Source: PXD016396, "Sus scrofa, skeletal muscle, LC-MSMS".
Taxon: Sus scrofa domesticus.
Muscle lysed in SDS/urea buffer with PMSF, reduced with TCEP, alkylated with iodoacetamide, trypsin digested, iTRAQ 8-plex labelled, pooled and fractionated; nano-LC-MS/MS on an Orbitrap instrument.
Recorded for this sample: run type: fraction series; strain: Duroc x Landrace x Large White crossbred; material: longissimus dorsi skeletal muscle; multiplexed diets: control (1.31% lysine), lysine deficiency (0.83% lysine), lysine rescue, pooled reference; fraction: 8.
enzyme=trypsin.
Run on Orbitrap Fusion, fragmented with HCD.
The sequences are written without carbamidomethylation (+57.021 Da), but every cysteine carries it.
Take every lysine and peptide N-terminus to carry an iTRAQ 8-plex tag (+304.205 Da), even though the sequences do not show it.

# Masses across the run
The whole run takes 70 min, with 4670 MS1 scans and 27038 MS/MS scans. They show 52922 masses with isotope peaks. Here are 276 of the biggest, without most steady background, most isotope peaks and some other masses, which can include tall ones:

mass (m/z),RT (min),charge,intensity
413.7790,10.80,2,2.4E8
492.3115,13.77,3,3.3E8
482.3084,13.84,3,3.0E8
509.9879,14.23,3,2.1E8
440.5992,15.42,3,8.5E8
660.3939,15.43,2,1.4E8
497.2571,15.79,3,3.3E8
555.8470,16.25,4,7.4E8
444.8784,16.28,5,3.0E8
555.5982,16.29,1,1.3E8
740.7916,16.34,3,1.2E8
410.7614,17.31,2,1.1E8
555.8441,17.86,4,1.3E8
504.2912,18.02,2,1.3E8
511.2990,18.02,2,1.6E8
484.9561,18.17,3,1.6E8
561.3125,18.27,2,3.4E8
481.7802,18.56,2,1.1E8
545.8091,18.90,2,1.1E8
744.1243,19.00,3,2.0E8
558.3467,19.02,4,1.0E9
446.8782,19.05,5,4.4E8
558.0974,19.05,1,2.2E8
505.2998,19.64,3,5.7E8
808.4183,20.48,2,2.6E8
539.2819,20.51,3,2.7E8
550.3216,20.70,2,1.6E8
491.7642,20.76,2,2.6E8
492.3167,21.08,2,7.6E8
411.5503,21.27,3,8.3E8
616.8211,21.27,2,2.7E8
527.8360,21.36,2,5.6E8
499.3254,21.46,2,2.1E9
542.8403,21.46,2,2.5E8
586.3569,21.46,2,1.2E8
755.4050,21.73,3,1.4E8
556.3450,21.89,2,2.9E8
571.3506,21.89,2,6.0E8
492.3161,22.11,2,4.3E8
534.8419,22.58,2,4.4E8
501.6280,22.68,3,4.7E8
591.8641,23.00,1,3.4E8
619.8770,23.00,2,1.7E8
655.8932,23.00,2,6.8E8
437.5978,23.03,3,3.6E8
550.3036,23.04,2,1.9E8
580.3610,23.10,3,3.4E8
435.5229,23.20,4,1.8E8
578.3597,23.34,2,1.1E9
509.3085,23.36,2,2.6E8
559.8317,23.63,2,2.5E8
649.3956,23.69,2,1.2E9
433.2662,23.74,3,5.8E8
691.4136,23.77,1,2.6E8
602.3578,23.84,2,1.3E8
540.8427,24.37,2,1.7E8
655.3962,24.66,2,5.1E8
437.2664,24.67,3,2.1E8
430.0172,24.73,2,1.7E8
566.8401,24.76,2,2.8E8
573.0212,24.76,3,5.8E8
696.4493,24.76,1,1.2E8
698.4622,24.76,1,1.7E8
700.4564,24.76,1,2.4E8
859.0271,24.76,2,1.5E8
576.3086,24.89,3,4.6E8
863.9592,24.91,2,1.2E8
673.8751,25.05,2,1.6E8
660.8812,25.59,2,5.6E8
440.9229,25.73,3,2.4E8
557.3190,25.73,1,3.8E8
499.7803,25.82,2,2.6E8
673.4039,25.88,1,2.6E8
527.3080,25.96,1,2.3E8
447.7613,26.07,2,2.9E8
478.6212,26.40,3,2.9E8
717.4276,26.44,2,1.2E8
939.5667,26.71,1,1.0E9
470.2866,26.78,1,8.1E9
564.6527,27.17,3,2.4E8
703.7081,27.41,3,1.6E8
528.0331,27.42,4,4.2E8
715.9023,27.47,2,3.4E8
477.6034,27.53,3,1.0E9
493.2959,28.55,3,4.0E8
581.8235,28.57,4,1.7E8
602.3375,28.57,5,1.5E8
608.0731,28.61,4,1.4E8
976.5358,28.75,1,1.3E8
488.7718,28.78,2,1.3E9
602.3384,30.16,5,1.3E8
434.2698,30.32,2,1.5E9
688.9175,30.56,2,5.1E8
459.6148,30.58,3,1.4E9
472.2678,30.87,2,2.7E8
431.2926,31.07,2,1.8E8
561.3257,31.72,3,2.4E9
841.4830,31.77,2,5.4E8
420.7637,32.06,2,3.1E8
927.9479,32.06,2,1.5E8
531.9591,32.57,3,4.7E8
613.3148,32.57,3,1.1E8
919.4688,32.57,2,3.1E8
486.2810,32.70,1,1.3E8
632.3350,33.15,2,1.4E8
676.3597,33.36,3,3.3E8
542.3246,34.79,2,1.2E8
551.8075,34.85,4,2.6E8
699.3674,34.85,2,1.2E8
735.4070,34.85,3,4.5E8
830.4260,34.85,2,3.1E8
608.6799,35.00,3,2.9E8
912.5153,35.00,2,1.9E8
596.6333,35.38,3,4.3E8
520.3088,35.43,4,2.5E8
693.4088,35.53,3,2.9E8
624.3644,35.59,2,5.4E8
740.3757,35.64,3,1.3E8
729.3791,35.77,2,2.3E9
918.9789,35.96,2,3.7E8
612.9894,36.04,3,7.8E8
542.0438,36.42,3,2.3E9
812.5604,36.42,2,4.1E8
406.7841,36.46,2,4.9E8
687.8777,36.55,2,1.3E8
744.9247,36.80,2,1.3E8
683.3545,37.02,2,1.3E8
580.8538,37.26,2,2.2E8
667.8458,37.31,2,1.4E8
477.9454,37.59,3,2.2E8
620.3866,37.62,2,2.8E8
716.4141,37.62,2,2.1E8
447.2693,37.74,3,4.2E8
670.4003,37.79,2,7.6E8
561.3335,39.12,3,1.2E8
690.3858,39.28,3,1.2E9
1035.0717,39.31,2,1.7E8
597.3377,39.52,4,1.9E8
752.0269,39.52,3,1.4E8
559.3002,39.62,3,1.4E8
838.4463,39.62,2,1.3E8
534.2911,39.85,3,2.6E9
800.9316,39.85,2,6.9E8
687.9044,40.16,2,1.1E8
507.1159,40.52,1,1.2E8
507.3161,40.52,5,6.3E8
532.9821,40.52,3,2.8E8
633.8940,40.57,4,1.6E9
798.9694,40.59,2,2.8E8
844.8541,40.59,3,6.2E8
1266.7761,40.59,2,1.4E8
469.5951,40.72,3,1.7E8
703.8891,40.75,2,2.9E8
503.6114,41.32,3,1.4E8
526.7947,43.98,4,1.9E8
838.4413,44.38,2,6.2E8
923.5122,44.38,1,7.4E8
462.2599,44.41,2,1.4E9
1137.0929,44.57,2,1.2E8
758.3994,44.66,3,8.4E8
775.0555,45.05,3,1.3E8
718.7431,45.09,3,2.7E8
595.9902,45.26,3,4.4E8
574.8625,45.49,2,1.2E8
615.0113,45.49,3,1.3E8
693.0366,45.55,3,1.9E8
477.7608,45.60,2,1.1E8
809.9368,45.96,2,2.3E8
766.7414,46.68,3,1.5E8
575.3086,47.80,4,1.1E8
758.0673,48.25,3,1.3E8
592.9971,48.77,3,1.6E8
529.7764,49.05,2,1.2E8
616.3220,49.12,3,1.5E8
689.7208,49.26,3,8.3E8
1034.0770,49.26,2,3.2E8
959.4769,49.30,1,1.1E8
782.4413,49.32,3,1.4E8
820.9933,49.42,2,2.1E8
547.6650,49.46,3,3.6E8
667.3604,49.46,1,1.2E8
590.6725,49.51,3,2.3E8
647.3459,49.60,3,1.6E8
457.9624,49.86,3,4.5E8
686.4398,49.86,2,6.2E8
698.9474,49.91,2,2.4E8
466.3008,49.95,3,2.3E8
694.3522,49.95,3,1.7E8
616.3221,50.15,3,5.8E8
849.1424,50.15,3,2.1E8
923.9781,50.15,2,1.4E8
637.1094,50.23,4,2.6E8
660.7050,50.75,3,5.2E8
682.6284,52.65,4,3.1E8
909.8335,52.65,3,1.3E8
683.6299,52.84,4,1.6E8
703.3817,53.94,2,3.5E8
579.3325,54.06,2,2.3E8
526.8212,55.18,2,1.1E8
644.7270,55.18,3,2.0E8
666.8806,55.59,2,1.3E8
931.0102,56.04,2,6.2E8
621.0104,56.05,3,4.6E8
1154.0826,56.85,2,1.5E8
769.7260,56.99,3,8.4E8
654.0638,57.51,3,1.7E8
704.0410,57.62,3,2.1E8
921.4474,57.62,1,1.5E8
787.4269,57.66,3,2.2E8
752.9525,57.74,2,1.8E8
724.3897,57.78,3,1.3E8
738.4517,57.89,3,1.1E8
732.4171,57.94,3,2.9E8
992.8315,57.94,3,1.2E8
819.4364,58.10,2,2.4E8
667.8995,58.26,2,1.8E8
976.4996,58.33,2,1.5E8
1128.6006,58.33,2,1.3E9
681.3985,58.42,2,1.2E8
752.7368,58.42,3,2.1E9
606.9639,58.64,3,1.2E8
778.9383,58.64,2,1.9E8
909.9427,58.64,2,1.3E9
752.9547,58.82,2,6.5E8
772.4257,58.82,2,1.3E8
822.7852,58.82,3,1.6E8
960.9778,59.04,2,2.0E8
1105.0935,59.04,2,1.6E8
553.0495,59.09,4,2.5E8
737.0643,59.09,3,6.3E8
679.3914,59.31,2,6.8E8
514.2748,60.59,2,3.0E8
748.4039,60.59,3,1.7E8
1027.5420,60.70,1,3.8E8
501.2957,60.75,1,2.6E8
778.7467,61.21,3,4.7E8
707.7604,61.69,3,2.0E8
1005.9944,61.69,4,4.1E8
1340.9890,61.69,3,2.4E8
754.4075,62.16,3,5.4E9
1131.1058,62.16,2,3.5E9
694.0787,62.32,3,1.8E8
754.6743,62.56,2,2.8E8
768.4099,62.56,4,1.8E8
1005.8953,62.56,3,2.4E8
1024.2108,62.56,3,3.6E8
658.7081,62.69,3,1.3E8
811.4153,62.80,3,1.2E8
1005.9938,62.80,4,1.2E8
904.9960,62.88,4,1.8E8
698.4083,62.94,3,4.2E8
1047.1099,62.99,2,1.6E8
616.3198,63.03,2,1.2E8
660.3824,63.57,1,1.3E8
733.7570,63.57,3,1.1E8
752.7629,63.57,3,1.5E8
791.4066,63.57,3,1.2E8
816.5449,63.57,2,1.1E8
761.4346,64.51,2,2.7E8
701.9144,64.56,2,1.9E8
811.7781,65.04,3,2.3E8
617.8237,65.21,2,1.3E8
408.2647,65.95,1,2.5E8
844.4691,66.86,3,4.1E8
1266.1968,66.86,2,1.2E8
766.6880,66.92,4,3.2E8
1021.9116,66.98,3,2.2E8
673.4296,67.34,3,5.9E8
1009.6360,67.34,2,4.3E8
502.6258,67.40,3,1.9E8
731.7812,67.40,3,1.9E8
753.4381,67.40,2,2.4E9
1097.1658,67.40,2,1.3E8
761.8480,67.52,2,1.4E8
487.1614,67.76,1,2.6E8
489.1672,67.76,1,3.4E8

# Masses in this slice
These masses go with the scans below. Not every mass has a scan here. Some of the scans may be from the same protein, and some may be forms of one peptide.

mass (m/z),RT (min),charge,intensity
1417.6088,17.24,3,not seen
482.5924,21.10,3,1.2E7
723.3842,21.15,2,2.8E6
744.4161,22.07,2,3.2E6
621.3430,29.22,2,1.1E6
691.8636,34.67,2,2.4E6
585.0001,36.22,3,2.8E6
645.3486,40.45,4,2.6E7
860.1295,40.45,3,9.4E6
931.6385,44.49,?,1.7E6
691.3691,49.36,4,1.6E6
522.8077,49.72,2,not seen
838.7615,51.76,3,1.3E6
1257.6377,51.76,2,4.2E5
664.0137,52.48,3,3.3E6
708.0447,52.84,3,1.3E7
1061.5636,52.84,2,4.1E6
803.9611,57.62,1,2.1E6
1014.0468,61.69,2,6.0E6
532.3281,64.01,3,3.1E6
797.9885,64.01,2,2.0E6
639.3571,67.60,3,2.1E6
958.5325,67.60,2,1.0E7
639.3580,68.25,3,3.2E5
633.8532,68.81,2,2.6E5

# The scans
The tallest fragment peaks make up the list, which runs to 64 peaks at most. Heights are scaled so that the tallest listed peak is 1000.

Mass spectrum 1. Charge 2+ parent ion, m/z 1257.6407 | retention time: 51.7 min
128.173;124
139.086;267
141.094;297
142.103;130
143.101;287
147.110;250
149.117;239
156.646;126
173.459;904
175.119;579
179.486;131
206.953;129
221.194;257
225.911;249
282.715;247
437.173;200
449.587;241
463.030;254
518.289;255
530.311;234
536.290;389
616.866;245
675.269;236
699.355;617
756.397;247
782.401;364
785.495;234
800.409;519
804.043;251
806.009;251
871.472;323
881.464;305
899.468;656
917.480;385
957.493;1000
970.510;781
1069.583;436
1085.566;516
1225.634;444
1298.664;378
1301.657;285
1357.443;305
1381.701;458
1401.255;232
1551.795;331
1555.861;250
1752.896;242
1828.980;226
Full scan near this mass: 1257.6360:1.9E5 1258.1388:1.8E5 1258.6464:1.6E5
Peptide call: SGSYTVAVM[Oxidation]NVGAPAAGMNAAVR - 0.99
Marked peaks: 175.119: y1 | 530.311: y5 | 957.493: y10 | 1085.566: y12 | 1298.664: y14 | 536.290: b3 | 699.355: b4 | 800.409: b5 | 899.468: b6 | 970.510: b7 | 1069.583: b8 | 1381.701: y15-CH4SO | 518.289: b3-H2O | 782.401: b5-H2O | 881.464: b6-H2O | 1225.634: parent-CH4SO++

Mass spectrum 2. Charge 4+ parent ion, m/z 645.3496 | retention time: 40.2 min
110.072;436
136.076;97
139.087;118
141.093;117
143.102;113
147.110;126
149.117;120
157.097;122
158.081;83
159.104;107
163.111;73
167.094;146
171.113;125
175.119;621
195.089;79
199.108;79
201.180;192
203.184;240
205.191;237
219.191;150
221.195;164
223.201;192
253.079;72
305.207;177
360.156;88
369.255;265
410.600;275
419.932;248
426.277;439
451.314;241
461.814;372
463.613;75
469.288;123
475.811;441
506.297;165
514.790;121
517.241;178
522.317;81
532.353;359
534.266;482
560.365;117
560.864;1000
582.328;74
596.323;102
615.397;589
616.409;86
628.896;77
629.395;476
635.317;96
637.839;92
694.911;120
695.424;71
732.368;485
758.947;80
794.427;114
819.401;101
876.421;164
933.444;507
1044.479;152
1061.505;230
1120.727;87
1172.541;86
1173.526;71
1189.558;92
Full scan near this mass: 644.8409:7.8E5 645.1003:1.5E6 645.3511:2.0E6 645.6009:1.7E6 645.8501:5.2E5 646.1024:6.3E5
Peptide call: KNVLGHMQQGGSPTPFDR isolated at M+1 - 0.99
Marked peaks: 175.119: y1 | 534.266: y4 | 635.317: y5 | 732.368: y6 | 819.401: y7 | 876.421: y8 | 933.444: y9 | 1061.505: y10 | 1189.558: y11 | 369.255: b1++ | 426.277: b2++ | 475.811: b3++ | 532.353: b4++ | 1120.727: b5 | 560.864: b5++ | 629.395: b6++ | 419.932: b6+++ | 694.911: b7++ | 463.613: b7+++ | 758.947: b8++ | 506.297: b8+++ | 517.241: y4-NH3 | 1044.479: y10-NH3 | 1172.541: y11-NH3 | 167.094: internal GH-CO | 171.113: internal LG | 195.089: internal GH | 199.108: internal PT | 360.156: internal PFD | 110.072: Imm-H

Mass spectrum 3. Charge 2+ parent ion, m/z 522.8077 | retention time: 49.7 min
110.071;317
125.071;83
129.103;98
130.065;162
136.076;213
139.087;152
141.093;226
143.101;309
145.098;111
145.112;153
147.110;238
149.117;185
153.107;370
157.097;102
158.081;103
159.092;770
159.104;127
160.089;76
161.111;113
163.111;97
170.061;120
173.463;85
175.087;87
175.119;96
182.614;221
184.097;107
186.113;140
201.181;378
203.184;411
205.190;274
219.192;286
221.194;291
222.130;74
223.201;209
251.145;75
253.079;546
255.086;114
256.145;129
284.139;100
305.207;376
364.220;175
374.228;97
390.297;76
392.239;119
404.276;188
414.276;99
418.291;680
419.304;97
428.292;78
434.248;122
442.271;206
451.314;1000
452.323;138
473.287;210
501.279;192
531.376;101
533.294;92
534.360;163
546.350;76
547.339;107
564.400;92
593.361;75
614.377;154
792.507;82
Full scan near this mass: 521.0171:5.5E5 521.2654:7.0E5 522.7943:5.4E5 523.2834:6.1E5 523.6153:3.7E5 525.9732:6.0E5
Peptide call: not identified

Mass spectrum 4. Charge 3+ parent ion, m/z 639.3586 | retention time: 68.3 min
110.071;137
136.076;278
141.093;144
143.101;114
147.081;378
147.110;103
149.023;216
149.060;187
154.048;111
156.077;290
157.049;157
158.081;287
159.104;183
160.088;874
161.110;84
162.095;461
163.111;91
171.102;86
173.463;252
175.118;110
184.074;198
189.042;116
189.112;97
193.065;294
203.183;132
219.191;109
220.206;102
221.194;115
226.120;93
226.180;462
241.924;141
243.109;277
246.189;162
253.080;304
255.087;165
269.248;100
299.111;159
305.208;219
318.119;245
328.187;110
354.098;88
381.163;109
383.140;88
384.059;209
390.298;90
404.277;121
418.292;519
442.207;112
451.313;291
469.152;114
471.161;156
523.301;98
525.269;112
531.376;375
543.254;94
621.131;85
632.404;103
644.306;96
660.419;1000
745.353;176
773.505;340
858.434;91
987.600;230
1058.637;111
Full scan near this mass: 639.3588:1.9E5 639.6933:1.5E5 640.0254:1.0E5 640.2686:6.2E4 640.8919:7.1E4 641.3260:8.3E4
Peptide call: IIEIVDAITTTAQSH - 0.99
Marked peaks: 156.077: y1 | 243.109: y2 | 442.207: y4 | 543.254: y5 | 644.306: y6 | 745.353: y7 | 858.434: y8 | 418.292: b1 | 531.376: b2 | 660.419: b3 | 773.505: b4 | 987.600: b6 | 1058.637: b7 | 390.298: a1 | 328.187: internal IVD | 110.071: Imm-H

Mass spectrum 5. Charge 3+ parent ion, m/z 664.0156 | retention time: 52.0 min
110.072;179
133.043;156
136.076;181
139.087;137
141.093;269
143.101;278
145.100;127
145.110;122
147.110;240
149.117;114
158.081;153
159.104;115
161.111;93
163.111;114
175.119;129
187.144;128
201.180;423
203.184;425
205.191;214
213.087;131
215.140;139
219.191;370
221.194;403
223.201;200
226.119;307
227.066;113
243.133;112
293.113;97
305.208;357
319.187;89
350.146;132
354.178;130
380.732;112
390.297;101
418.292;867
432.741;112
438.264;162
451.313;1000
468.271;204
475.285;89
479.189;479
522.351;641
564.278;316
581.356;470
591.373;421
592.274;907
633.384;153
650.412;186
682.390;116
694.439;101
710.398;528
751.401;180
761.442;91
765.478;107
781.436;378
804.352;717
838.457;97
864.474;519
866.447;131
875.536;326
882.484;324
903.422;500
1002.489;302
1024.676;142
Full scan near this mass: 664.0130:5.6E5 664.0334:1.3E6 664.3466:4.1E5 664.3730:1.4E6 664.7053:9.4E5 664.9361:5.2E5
Peptide call: not identified

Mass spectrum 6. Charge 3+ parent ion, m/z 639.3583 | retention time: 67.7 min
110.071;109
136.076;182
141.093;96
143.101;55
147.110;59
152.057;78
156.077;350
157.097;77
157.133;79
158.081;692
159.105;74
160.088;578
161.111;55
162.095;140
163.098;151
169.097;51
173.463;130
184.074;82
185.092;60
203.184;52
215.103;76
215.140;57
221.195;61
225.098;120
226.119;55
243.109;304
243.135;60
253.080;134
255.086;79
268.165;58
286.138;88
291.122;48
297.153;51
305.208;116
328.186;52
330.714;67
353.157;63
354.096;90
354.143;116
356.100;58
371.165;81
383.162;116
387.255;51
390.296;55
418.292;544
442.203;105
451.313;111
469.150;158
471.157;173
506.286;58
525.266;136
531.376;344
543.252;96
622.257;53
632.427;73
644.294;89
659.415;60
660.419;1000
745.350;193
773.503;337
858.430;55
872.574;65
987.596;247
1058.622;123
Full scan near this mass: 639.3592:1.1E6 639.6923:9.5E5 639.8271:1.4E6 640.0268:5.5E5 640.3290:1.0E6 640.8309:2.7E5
Same precursor as scan 4. Shared peaks include scan 4's b7, y1, y2, y4, y5, y6, y7 and y8.
Peptide call: IIEIVDAITTTAQSH - 0.99
Marked peaks: 156.077: y1 | 243.109: y2 | 371.165: y3 | 442.203: y4 | 543.252: y5 | 644.294: y6 | 745.350: y7 | 858.430: y8 | 418.292: b1 | 531.376: b2 | 660.419: b3 | 773.503: b4 | 872.574: b5 | 987.596: b6 | 1058.622: b7 | 225.098: y2-H2O | 353.157: y3-H2O | 354.143: y3-NH3 | 390.296: a1 | 632.427: a3 | 215.103: internal VD | 215.140: internal IT | 286.138: internal VDA | 328.186: internal IVD | 110.071: Imm-H

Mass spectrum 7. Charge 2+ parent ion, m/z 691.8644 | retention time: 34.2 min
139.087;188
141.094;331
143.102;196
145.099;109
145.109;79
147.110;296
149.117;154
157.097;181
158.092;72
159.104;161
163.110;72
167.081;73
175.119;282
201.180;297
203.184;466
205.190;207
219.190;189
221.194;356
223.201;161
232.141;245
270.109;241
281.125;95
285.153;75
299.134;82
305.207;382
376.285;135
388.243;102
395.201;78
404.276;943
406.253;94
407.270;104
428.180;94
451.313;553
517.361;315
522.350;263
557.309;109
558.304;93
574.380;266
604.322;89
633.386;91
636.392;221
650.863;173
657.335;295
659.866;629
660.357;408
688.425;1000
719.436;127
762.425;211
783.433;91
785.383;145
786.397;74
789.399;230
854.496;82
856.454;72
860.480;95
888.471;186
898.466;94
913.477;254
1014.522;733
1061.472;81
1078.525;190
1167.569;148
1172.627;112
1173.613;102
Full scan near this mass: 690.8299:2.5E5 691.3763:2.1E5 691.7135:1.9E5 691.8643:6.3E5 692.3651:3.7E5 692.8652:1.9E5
Peptide call: TGGLELM[Oxidation]EGR - 0.75
Marked peaks: 175.119: y1 | 232.141: y2 | 406.253: b1 | 633.386: b4 | 762.425: b5 | 158.092: y1-NH3 | 856.454: y8-CH4SO | 913.477: y9-CH4SO | 659.866: parent-CH4SO++

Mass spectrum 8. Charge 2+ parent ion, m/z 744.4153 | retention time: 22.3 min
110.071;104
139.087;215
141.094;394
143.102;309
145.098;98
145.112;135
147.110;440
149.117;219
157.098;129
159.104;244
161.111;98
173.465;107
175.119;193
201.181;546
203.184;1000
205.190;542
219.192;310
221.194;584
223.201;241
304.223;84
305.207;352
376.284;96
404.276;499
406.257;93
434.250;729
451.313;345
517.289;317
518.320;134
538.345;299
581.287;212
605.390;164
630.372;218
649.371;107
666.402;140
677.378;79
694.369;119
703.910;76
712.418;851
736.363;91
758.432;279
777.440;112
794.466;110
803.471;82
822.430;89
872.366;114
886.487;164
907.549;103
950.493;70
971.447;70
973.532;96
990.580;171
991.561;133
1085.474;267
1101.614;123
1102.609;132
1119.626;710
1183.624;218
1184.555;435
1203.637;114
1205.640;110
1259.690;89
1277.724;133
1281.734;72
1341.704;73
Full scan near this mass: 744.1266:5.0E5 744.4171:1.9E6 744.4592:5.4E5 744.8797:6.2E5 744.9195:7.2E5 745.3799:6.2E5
Peptide call: EM[Oxidation]LQQSK - 0.99
Marked peaks: 451.313: y1 | 538.345: y2 | 666.402: y3 | 794.466: y4 | 907.549: y5 | 434.250: b1 | 581.287: b2 | 694.369: b3 | 822.430: b4 | 950.493: b5 | 649.371: y3-NH3 | 777.440: y4-NH3 | 990.580: y6-CH4SO | 517.289: b2-CH4SO | 630.372: b3-CH4SO | 758.432: b4-CH4SO | 886.487: b5-CH4SO | 406.257: a1 | 712.418: parent-CH4SO++

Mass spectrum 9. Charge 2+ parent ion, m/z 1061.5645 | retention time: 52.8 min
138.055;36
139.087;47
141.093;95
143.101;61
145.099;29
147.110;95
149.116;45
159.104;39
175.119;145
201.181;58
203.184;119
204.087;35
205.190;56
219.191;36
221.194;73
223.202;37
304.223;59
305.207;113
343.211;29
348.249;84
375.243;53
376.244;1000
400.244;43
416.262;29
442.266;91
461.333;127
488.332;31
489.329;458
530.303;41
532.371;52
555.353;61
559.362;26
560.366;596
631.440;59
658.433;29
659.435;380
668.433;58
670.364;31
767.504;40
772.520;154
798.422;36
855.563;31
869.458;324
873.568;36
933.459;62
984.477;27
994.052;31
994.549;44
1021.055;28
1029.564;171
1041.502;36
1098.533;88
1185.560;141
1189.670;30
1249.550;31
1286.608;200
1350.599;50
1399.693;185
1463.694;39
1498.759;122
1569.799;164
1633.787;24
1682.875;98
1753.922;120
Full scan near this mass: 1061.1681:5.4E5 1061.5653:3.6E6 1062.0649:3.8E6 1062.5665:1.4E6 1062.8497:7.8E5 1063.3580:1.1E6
Peptide call: AIAVLTSGGDAQGM[Oxidation]NAAVR - 0.99
Marked peaks: 175.119: y1 | 416.262: y4 | 530.303: y5 | 933.459: y9 | 1249.550: y13 | 1350.599: y14 | 1463.694: y15 | 1633.787: y17 | 376.244: b1 | 489.329: b2 | 560.366: b3 | 659.435: b4 | 772.520: b5 | 873.568: b6 | 1189.670: b10 | 670.364: y7-CH4SO | 798.422: y8-CH4SO | 869.458: y9-CH4SO | 984.477: y10-CH4SO | 1041.502: y11-CH4SO | 1185.560: y13-CH4SO | 1286.608: y14-CH4SO | 1399.693: y15-CH4SO | 1498.759: y16-CH4SO | 1569.799: y17-CH4SO | 1682.875: y18-CH4SO | 855.563: b6-H2O | 348.249: a1 | 461.333: a2 | 532.371: a3 | 631.440: a4 | 1029.564: parent-CH4SO++

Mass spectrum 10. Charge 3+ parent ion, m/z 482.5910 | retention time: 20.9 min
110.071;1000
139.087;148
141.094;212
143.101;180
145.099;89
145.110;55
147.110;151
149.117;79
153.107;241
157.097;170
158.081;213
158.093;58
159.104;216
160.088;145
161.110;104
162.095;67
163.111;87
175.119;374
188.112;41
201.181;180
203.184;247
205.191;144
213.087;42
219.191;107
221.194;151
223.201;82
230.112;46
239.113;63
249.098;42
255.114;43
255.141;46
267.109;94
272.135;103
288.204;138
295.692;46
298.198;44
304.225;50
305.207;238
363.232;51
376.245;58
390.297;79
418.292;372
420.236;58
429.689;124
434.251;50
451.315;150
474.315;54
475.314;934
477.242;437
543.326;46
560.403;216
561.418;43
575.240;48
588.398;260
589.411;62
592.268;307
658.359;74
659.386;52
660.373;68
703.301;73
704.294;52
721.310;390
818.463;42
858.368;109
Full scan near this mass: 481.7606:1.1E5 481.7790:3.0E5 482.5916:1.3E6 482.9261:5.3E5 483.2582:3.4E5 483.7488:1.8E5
Peptide call: LGIHEDSTNR - 0.99
Marked peaks: 175.119: y1 | 477.242: y4 | 592.268: y5 | 721.310: y6 | 858.368: y7 | 429.689: y7++ | 418.292: b1 | 475.314: b2 | 588.398: b3 | 363.232: b4++ | 158.093: y1-NH3 | 272.135: y2-NH3 | 575.240: y5-NH3 | 703.301: y6-H2O | 704.294: y6-NH3 | 390.297: a1 | 560.403: a3 | 239.113: internal HE-CO | 249.098: internal HE-H2O | 267.109: internal HE | 110.071: Imm-H

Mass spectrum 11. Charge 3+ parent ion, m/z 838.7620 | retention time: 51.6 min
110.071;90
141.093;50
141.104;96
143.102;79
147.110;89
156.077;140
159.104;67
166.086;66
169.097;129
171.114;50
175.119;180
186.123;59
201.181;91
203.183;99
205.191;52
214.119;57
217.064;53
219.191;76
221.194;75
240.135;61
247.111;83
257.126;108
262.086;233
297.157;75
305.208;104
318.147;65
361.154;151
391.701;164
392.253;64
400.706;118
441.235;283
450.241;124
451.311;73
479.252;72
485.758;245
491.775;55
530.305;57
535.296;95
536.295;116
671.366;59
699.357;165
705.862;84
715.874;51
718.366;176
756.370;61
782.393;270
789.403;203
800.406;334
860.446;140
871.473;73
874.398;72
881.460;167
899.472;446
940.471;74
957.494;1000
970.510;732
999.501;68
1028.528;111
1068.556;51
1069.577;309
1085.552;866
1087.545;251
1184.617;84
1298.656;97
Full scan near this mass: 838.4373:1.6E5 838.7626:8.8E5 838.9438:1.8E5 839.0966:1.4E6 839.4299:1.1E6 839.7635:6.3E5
The same neutral mass as scan 1, in a different charge state and at about the same time. Recurring here: scan 1's b6, b7, b8, y1, y5, y10, y12 and y14.
Peptide call: SGSYTVAVM[Oxidation]NVGAPAAGMNAAVR - 0.99
Marked peaks: 175.119: y1 | 530.305: y5 | 718.366: y7 | 789.403: y8 | 860.446: y9 | 957.494: y10 | 479.252: y10++ | 1028.528: y11 | 1085.552: y12 | 1184.617: y13 | 1298.656: y14 | 536.295: b3 | 699.357: b4 | 800.406: b5 | 899.472: b6 | 970.510: b7 | 1069.577: b8 | 940.471: y10-NH3 | 782.393: b5-H2O | 881.460: b6-H2O | 671.366: a4 | 169.097: internal AP | 171.114: internal VA | 186.123: internal NV-CO | 214.119: internal NV | 240.135: internal APA | 247.111: internal VM[Oxidation] | 262.086: internal M[Oxidation]N | 297.157: internal GAPA | 318.147: internal AVM[Oxidation] | 361.154: internal VM[Oxidation]N

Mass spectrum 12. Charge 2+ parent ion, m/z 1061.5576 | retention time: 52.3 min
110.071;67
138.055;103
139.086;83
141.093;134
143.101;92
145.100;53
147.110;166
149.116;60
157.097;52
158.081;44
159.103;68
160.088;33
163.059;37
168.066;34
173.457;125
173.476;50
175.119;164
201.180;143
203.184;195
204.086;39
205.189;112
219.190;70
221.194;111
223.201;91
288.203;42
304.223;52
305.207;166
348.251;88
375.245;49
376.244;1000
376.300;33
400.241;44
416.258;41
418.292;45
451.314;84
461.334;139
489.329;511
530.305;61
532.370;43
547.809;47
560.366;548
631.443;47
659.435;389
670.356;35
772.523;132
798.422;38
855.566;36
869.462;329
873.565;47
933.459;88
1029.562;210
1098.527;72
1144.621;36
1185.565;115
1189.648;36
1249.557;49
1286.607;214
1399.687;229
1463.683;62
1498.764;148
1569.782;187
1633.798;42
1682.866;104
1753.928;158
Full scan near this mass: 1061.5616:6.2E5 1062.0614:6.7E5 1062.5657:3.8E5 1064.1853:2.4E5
Same precursor as scan 9. Recurring here: scan 9's b10, y1, y4, y5, y9, y13, y15 and y17.
Peptide call: AIAVLTSGGDAQGM[Oxidation]NAAVR - 0.99
Marked peaks: 175.119: y1 | 416.258: y4 | 530.305: y5 | 933.459: y9 | 1249.557: y13 | 1463.683: y15 | 1633.798: y17 | 376.244: b1 | 489.329: b2 | 560.366: b3 | 659.435: b4 | 772.523: b5 | 873.565: b6 | 1189.648: b10 | 670.356: y7-CH4SO | 798.422: y8-CH4SO | 1098.527: y12-CH4SO | 1286.607: y14-CH4SO | 1399.687: y15-CH4SO | 1569.782: y17-CH4SO | 1682.866: y18-CH4SO | 855.566: b6-H2O | 348.251: a1 | 461.334: a2 | 532.370: a3 | 631.443: a4 | 1029.562: parent-CH4SO++

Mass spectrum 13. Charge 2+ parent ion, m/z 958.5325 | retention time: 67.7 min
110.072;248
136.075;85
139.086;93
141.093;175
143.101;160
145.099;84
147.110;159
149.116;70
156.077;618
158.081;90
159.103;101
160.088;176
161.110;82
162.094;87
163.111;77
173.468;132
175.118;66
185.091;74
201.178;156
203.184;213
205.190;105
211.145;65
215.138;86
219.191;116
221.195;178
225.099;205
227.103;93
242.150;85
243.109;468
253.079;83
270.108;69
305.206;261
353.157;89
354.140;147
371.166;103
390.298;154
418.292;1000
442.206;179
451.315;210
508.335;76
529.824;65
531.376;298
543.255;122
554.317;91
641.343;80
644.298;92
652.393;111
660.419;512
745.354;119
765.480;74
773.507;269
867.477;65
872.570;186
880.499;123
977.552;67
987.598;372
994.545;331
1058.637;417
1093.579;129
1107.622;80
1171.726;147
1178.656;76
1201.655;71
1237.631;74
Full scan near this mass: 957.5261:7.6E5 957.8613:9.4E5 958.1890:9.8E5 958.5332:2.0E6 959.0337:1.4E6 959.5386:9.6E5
Same neutral mass as scan 6, in a different charge state and at about the same time. Recurring here: scan 6's b7, y1, y2, y3, y4, y5, y6 and y7.
Peptide call: IIEIVDAITTTAQSH - 0.99
Marked peaks: 156.077: y1 | 243.109: y2 | 371.166: y3 | 442.206: y4 | 543.255: y5 | 644.298: y6 | 745.354: y7 | 418.292: b1 | 531.376: b2 | 660.419: b3 | 773.507: b4 | 872.570: b5 | 987.598: b6 | 1058.637: b7 | 1171.726: b8 | 225.099: y2-H2O | 353.157: y3-H2O | 354.140: y3-NH3 | 390.298: a1 | 215.138: internal IT | 110.072: Imm-H

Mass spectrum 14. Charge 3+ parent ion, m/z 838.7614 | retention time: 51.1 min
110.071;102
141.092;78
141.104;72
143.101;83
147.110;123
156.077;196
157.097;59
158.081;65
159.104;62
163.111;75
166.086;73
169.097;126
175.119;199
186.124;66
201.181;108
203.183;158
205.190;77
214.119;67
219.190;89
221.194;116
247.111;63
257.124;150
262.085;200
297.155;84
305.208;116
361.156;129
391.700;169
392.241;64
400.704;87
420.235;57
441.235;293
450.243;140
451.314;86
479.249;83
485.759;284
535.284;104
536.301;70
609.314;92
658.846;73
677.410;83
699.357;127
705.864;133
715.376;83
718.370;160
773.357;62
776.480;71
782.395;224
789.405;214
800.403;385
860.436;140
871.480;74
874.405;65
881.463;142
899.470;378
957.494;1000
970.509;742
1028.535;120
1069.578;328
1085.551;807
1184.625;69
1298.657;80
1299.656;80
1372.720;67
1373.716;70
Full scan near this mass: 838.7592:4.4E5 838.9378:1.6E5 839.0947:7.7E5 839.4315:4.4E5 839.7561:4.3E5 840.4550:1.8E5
Same precursor as scan 11. Recurring here: that scan's y8, y9, y10, y10++, y11, y12, y13 and y14.
Peptide call: SGSYTVAVM[Oxidation]NVGAPAAGMNAAVR - 0.99
Marked peaks: 175.119: y1 | 718.370: y7 | 789.405: y8 | 860.436: y9 | 957.494: y10 | 479.249: y10++ | 1028.535: y11 | 1085.551: y12 | 1184.625: y13 | 1298.657: y14 | 392.241: b1 | 536.301: b3 | 699.357: b4 | 800.403: b5 | 899.470: b6 | 970.509: b7 | 1069.578: b8 | 782.395: b5-H2O | 881.463: b6-H2O | 871.480: a6 | 157.097: internal VG | 169.097: internal AP | 186.124: internal NV-CO | 214.119: internal NV | 247.111: internal VM[Oxidation] | 257.124: internal NAA | 262.085: internal M[Oxidation]N | 297.155: internal GAPA | 361.156: internal VM[Oxidation]N | 1299.656: y14 isotope

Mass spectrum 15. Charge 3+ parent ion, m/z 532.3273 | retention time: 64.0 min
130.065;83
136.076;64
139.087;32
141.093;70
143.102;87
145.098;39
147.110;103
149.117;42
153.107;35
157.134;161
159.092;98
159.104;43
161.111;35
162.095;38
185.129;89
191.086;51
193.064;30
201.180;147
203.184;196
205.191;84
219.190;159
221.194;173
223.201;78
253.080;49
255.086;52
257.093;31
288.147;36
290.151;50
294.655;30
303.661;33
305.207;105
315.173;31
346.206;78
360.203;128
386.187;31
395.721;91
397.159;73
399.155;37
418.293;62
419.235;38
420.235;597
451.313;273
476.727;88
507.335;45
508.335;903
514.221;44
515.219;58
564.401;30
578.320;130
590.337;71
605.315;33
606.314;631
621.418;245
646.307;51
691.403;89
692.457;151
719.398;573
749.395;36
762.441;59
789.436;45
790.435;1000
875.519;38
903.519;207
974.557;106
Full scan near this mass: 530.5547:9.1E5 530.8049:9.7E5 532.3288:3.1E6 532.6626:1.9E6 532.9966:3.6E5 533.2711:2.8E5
Peptide call: DWLALAIGK - 0.99
Marked peaks: 451.313: y1 | 508.335: y2 | 621.418: y3 | 692.457: y4 | 420.235: b1 | 606.314: b2 | 719.398: b3 | 790.435: b4 | 903.519: b5 | 974.557: b6 | 578.320: a2 | 691.403: a3 | 762.441: a4 | 875.519: a5 | 157.134: internal LA-CO | 185.129: internal LA | 159.092: Imm-W

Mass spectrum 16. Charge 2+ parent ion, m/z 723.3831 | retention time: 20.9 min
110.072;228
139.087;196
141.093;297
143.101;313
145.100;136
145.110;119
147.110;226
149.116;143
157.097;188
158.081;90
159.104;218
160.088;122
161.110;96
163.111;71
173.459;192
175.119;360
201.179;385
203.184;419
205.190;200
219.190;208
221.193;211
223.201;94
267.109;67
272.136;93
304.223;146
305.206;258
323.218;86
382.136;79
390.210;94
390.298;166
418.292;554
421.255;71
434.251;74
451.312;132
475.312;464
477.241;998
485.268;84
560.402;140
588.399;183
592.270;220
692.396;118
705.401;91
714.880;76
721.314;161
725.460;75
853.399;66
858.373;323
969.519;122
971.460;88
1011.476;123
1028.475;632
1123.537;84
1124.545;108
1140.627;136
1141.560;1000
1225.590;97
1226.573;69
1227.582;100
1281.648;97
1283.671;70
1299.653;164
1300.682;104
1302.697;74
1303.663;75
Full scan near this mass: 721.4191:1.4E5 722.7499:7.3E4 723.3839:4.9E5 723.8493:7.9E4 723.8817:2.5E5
The same neutral mass as scan 10, in a different charge state and at about the same time. Recurring here: that scan's b1, b2, b3, y1, y4, y5, y6 and y7.
Peptide call: LGIHEDSTNR - 0.99
Marked peaks: 175.119: y1 | 390.210: y3 | 477.241: y4 | 592.270: y5 | 721.314: y6 | 858.373: y7 | 971.460: y8 | 1028.475: y9 | 418.292: b1 | 475.312: b2 | 588.399: b3 | 725.460: b4 | 969.519: b6 | 485.268: b6++ | 272.136: y2-NH3 | 390.298: a1 | 560.402: a3 | 714.880: parent-NH3++ | 267.109: internal HE | 382.136: internal HED | 110.072: Imm-H

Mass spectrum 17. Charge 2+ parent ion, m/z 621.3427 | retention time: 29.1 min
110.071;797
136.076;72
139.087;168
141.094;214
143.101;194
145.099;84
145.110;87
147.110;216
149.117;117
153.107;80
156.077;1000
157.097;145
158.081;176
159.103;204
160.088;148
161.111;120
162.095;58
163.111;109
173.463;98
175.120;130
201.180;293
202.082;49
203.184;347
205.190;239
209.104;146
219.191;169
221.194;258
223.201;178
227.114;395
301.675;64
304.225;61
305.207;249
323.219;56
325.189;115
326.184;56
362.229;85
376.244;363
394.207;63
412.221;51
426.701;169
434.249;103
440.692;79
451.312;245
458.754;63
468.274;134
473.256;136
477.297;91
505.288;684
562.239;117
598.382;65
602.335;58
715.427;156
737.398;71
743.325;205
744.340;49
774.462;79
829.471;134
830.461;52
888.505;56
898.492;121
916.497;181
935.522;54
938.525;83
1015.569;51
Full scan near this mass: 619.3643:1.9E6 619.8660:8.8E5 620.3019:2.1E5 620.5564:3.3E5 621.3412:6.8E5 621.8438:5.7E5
Peptide call: AEPLNSVAH - 0.99
Marked peaks: 156.077: y1 | 227.114: y2 | 326.184: y3 | 737.398: y7 | 376.244: b1 | 505.288: b2 | 602.335: b3 | 715.427: b4 | 829.471: b5 | 916.497: b6 | 1015.569: b7 | 209.104: y2-H2O | 898.492: b6-H2O | 477.297: a2 | 888.505: a6 | 325.189: internal PLN | 412.221: internal PLNS | 110.071: Imm-H

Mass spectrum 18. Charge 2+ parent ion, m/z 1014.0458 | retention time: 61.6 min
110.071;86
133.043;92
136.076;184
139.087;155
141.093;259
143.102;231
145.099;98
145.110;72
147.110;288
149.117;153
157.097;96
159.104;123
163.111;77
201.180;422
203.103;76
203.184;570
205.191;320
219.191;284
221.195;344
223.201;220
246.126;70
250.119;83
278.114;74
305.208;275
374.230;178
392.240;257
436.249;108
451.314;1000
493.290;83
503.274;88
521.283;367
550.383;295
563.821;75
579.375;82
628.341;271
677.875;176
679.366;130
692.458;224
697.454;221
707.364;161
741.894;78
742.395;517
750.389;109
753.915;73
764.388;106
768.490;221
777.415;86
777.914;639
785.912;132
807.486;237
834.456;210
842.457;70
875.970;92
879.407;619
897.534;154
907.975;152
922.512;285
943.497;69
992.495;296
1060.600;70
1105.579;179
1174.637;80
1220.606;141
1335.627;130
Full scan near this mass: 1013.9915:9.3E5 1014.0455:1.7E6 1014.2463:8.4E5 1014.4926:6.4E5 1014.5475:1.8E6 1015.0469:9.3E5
Peptide call: SEWGDLLN[Deamidated]DLQK - 0.99
Marked peaks: 451.314: y1 | 579.375: y2 | 692.458: y3 | 807.486: y4 | 922.512: y5 | 392.240: b1 | 521.283: b2 | 707.364: b3 | 764.388: b4 | 879.407: b5 | 992.495: b6 | 1105.579: b7 | 1220.606: b8 | 1335.627: b9 | 503.274: b2-H2O | 493.290: a2 | 679.366: a3

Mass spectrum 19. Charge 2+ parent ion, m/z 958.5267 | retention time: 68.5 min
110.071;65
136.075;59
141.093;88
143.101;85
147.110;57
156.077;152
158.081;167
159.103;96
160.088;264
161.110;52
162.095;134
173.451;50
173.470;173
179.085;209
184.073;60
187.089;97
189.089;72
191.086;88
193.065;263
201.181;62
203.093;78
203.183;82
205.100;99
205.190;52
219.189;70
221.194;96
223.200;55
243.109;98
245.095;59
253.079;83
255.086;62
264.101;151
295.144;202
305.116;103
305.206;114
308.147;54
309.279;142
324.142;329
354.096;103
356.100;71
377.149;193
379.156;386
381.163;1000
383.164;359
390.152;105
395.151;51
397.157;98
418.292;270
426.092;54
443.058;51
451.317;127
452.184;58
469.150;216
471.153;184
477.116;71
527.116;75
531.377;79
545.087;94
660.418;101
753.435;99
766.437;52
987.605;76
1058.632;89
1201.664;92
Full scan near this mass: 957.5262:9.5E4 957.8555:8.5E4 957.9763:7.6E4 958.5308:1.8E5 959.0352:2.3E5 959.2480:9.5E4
Same precursor as scan 13. Shared peaks include scan 13's b1, b2, b3, b6, b7, y1 and y2.
Peptide call: IIEIVDAITTTAQSH - 0.65
Marked peaks: 156.077: y1 | 243.109: y2 | 418.292: b1 | 531.377: b2 | 660.418: b3 | 987.605: b6 | 1058.632: b7 | 110.071: Imm-H

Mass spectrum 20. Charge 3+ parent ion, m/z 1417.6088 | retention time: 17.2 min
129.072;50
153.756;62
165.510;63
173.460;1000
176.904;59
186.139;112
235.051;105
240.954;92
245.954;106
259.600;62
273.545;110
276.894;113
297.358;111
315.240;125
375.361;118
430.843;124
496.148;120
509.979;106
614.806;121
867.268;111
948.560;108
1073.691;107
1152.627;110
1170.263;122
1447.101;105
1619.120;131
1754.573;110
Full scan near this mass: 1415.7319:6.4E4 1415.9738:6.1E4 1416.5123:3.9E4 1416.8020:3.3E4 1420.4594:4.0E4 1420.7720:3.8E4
Peptide call: no peptide assigned

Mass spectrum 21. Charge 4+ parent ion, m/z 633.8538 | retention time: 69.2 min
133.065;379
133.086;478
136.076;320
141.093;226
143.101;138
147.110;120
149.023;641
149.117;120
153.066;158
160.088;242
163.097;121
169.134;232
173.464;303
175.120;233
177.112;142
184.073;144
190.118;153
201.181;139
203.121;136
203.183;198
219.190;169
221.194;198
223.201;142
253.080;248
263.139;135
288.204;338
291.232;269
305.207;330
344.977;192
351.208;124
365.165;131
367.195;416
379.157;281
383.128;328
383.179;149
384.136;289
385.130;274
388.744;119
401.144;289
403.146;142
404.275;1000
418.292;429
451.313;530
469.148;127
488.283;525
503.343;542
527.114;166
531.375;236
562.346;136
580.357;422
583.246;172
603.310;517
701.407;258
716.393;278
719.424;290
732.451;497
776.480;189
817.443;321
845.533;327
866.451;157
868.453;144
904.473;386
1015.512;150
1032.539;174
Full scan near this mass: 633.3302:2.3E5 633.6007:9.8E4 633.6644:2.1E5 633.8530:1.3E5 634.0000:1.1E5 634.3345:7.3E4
Peptide call: unidentified
Part of the spectrum fits: VVESM[Oxidation]QSTLDAEIR [z=3] - 175.120: y1 | 288.204: y2 | 488.283: y4 | 603.310: y5 | 716.393: y6 | 719.424: b4 | 817.443: y7 | 904.473: y8 | 1032.539: y9

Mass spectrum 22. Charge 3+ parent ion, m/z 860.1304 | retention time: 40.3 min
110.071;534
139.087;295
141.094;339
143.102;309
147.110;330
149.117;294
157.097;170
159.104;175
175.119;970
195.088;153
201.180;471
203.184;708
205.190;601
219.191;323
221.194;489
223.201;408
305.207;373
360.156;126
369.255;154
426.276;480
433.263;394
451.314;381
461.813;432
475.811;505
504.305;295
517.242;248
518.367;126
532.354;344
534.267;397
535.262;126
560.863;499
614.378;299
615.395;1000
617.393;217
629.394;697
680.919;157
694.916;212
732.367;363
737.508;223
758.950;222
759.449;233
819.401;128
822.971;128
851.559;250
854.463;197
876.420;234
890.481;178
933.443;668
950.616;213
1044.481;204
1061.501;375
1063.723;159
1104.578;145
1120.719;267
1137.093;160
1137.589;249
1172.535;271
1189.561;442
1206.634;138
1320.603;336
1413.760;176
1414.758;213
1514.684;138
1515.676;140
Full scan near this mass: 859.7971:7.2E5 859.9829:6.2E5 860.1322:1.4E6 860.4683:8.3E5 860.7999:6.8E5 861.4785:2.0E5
Peptide call: KNVLGHMQQGGSPTPFDR isolated at M+1 - 0.99
Marked peaks: 175.119: y1 | 534.267: y4 | 732.367: y6 | 819.401: y7 | 876.420: y8 | 933.443: y9 | 1061.501: y10 | 1189.561: y11 | 1320.603: y12 | 1514.684: y14 | 737.508: b1 | 369.255: b1++ | 851.559: b2 | 426.276: b2++ | 950.616: b3 | 475.811: b3++ | 1063.723: b4 | 532.354: b4++ | 1120.719: b5 | 560.863: b5++ | 629.394: b6++ | 694.916: b7++ | 758.950: b8++ | 822.971: b9++ | 517.242: y4-NH3 | 1044.481: y10-NH3 | 1172.535: y11-NH3 | 195.088: internal GH | 360.156: internal PFD | 110.071: Imm-H | 759.449: b8++ isotope | 1515.676: y14 isotope

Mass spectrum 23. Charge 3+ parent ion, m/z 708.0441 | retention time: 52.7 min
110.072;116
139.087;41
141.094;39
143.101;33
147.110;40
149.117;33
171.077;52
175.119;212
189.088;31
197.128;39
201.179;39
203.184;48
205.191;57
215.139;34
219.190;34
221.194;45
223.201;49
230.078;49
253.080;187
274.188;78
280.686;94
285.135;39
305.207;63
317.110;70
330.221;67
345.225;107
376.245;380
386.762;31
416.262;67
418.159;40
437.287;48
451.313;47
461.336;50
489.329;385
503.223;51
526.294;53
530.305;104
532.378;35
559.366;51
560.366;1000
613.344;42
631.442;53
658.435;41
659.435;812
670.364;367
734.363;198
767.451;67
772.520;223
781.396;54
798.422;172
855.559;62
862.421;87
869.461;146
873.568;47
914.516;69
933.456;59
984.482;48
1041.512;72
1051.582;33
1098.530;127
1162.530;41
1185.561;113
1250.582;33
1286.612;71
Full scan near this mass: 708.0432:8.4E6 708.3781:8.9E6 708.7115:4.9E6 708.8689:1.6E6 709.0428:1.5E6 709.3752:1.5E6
The same neutral mass as scan 9, at another charge and at about the same time. The peaks in common include scan 9's b3, b4, b5, b6, y1, y4, y5 and y9.
Peptide call: AIAVLTSGGDAQGM[Oxidation]NAAVR - 0.99
Marked peaks: 175.119: y1 | 274.188: y2 | 345.225: y3 | 416.262: y4 | 530.305: y5 | 734.363: y7 | 862.421: y8 | 933.456: y9 | 1162.530: y12 | 376.245: b1 | 489.329: b2 | 560.366: b3 | 659.435: b4 | 772.520: b5 | 873.568: b6 | 613.344: y6-CH4SO | 670.364: y7-CH4SO | 798.422: y8-CH4SO | 869.461: y9-CH4SO | 984.482: y10-CH4SO | 1041.512: y11-CH4SO | 1098.530: y12-CH4SO | 1185.561: y13-CH4SO | 1286.612: y14-CH4SO | 855.559: b6-H2O | 461.336: a2 | 532.378: a3 | 631.442: a4 | 171.077: internal TS-H2O | 189.088: internal TS | 197.128: internal LT-H2O | 215.139: internal LT | 230.078: internal GGD | 317.110: internal SGGD

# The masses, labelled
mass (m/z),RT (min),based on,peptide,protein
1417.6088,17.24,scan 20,unassigned,-
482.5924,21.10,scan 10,LGIHEDSTNR,a variant or close relative of HSP90AA1
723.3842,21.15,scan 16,LGIHEDSTNR,a variant or close relative of HSP90AA1
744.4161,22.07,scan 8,EM[Oxidation]LQQSK,HSP90AA1
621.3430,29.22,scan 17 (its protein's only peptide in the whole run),AEPLNSVAH,LSM8 (rests on one peptide)
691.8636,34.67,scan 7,TGGLELM[Oxidation]EGR (uncertain),"ATP-dependent 6-phosphofructokinase (A0A480SJI7), if the peptide is right"
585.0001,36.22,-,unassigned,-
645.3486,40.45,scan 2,KNVLGHMQQGGSPTPFDR isolated at M+1,ATP-dependent 6-phosphofructokinase (A0A480SJI7)
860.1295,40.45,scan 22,KNVLGHMQQGGSPTPFDR isolated at M+1,ATP-dependent 6-phosphofructokinase (A0A480SJI7)
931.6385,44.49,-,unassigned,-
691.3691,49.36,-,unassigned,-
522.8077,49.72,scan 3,unassigned,-
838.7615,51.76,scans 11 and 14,SGSYTVAVM[Oxidation]NVGAPAAGMNAAVR,ATP-dependent 6-phosphofructokinase (A0A480SJI7)
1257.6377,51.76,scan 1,SGSYTVAVM[Oxidation]NVGAPAAGMNAAVR,ATP-dependent 6-phosphofructokinase (A0A480SJI7)
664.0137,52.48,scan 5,unassigned,-
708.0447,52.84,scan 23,AIAVLTSGGDAQGM[Oxidation]NAAVR,ATP-dependent 6-phosphofructokinase (A0A480SJI7)
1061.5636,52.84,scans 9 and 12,AIAVLTSGGDAQGM[Oxidation]NAAVR,ATP-dependent 6-phosphofructokinase (A0A480SJI7)
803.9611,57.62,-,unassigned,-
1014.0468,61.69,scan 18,SEWGDLLN[Deamidated]DLQK,ATP-dependent 6-phosphofructokinase (A0A480SJI7)
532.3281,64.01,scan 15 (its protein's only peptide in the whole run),DWLALAIGK,TSFM (rests on one peptide)
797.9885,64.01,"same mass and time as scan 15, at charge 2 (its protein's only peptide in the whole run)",DWLALAIGK,TSFM (rests on one peptide)
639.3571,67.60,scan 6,IIEIVDAITTTAQSH,ATP-dependent 6-phosphofructokinase (A0A480SJI7)
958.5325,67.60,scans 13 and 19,IIEIVDAITTTAQSH,ATP-dependent 6-phosphofructokinase (A0A480SJI7)
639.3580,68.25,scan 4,IIEIVDAITTTAQSH,ATP-dependent 6-phosphofructokinase (A0A480SJI7)
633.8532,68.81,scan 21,unassigned,-

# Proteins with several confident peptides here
- Scans 1, 2, 4, 6, 9, 11, 12, 13, 14, 18, 22 and 23: 5 peptides of ATP-dependent 6-phosphofructokinase (A0A480SJI7). These scans cover residues 44-62, 157-168, 212-226, 425-447 and 683-700 of its 807 residues. Scans 7 and 19 may belong here too.
- Scans 8, 10 and 16: 2 peptides of Heat shock protein HSP 90-alpha (HSP90AA1, O02705) or of its close relatives.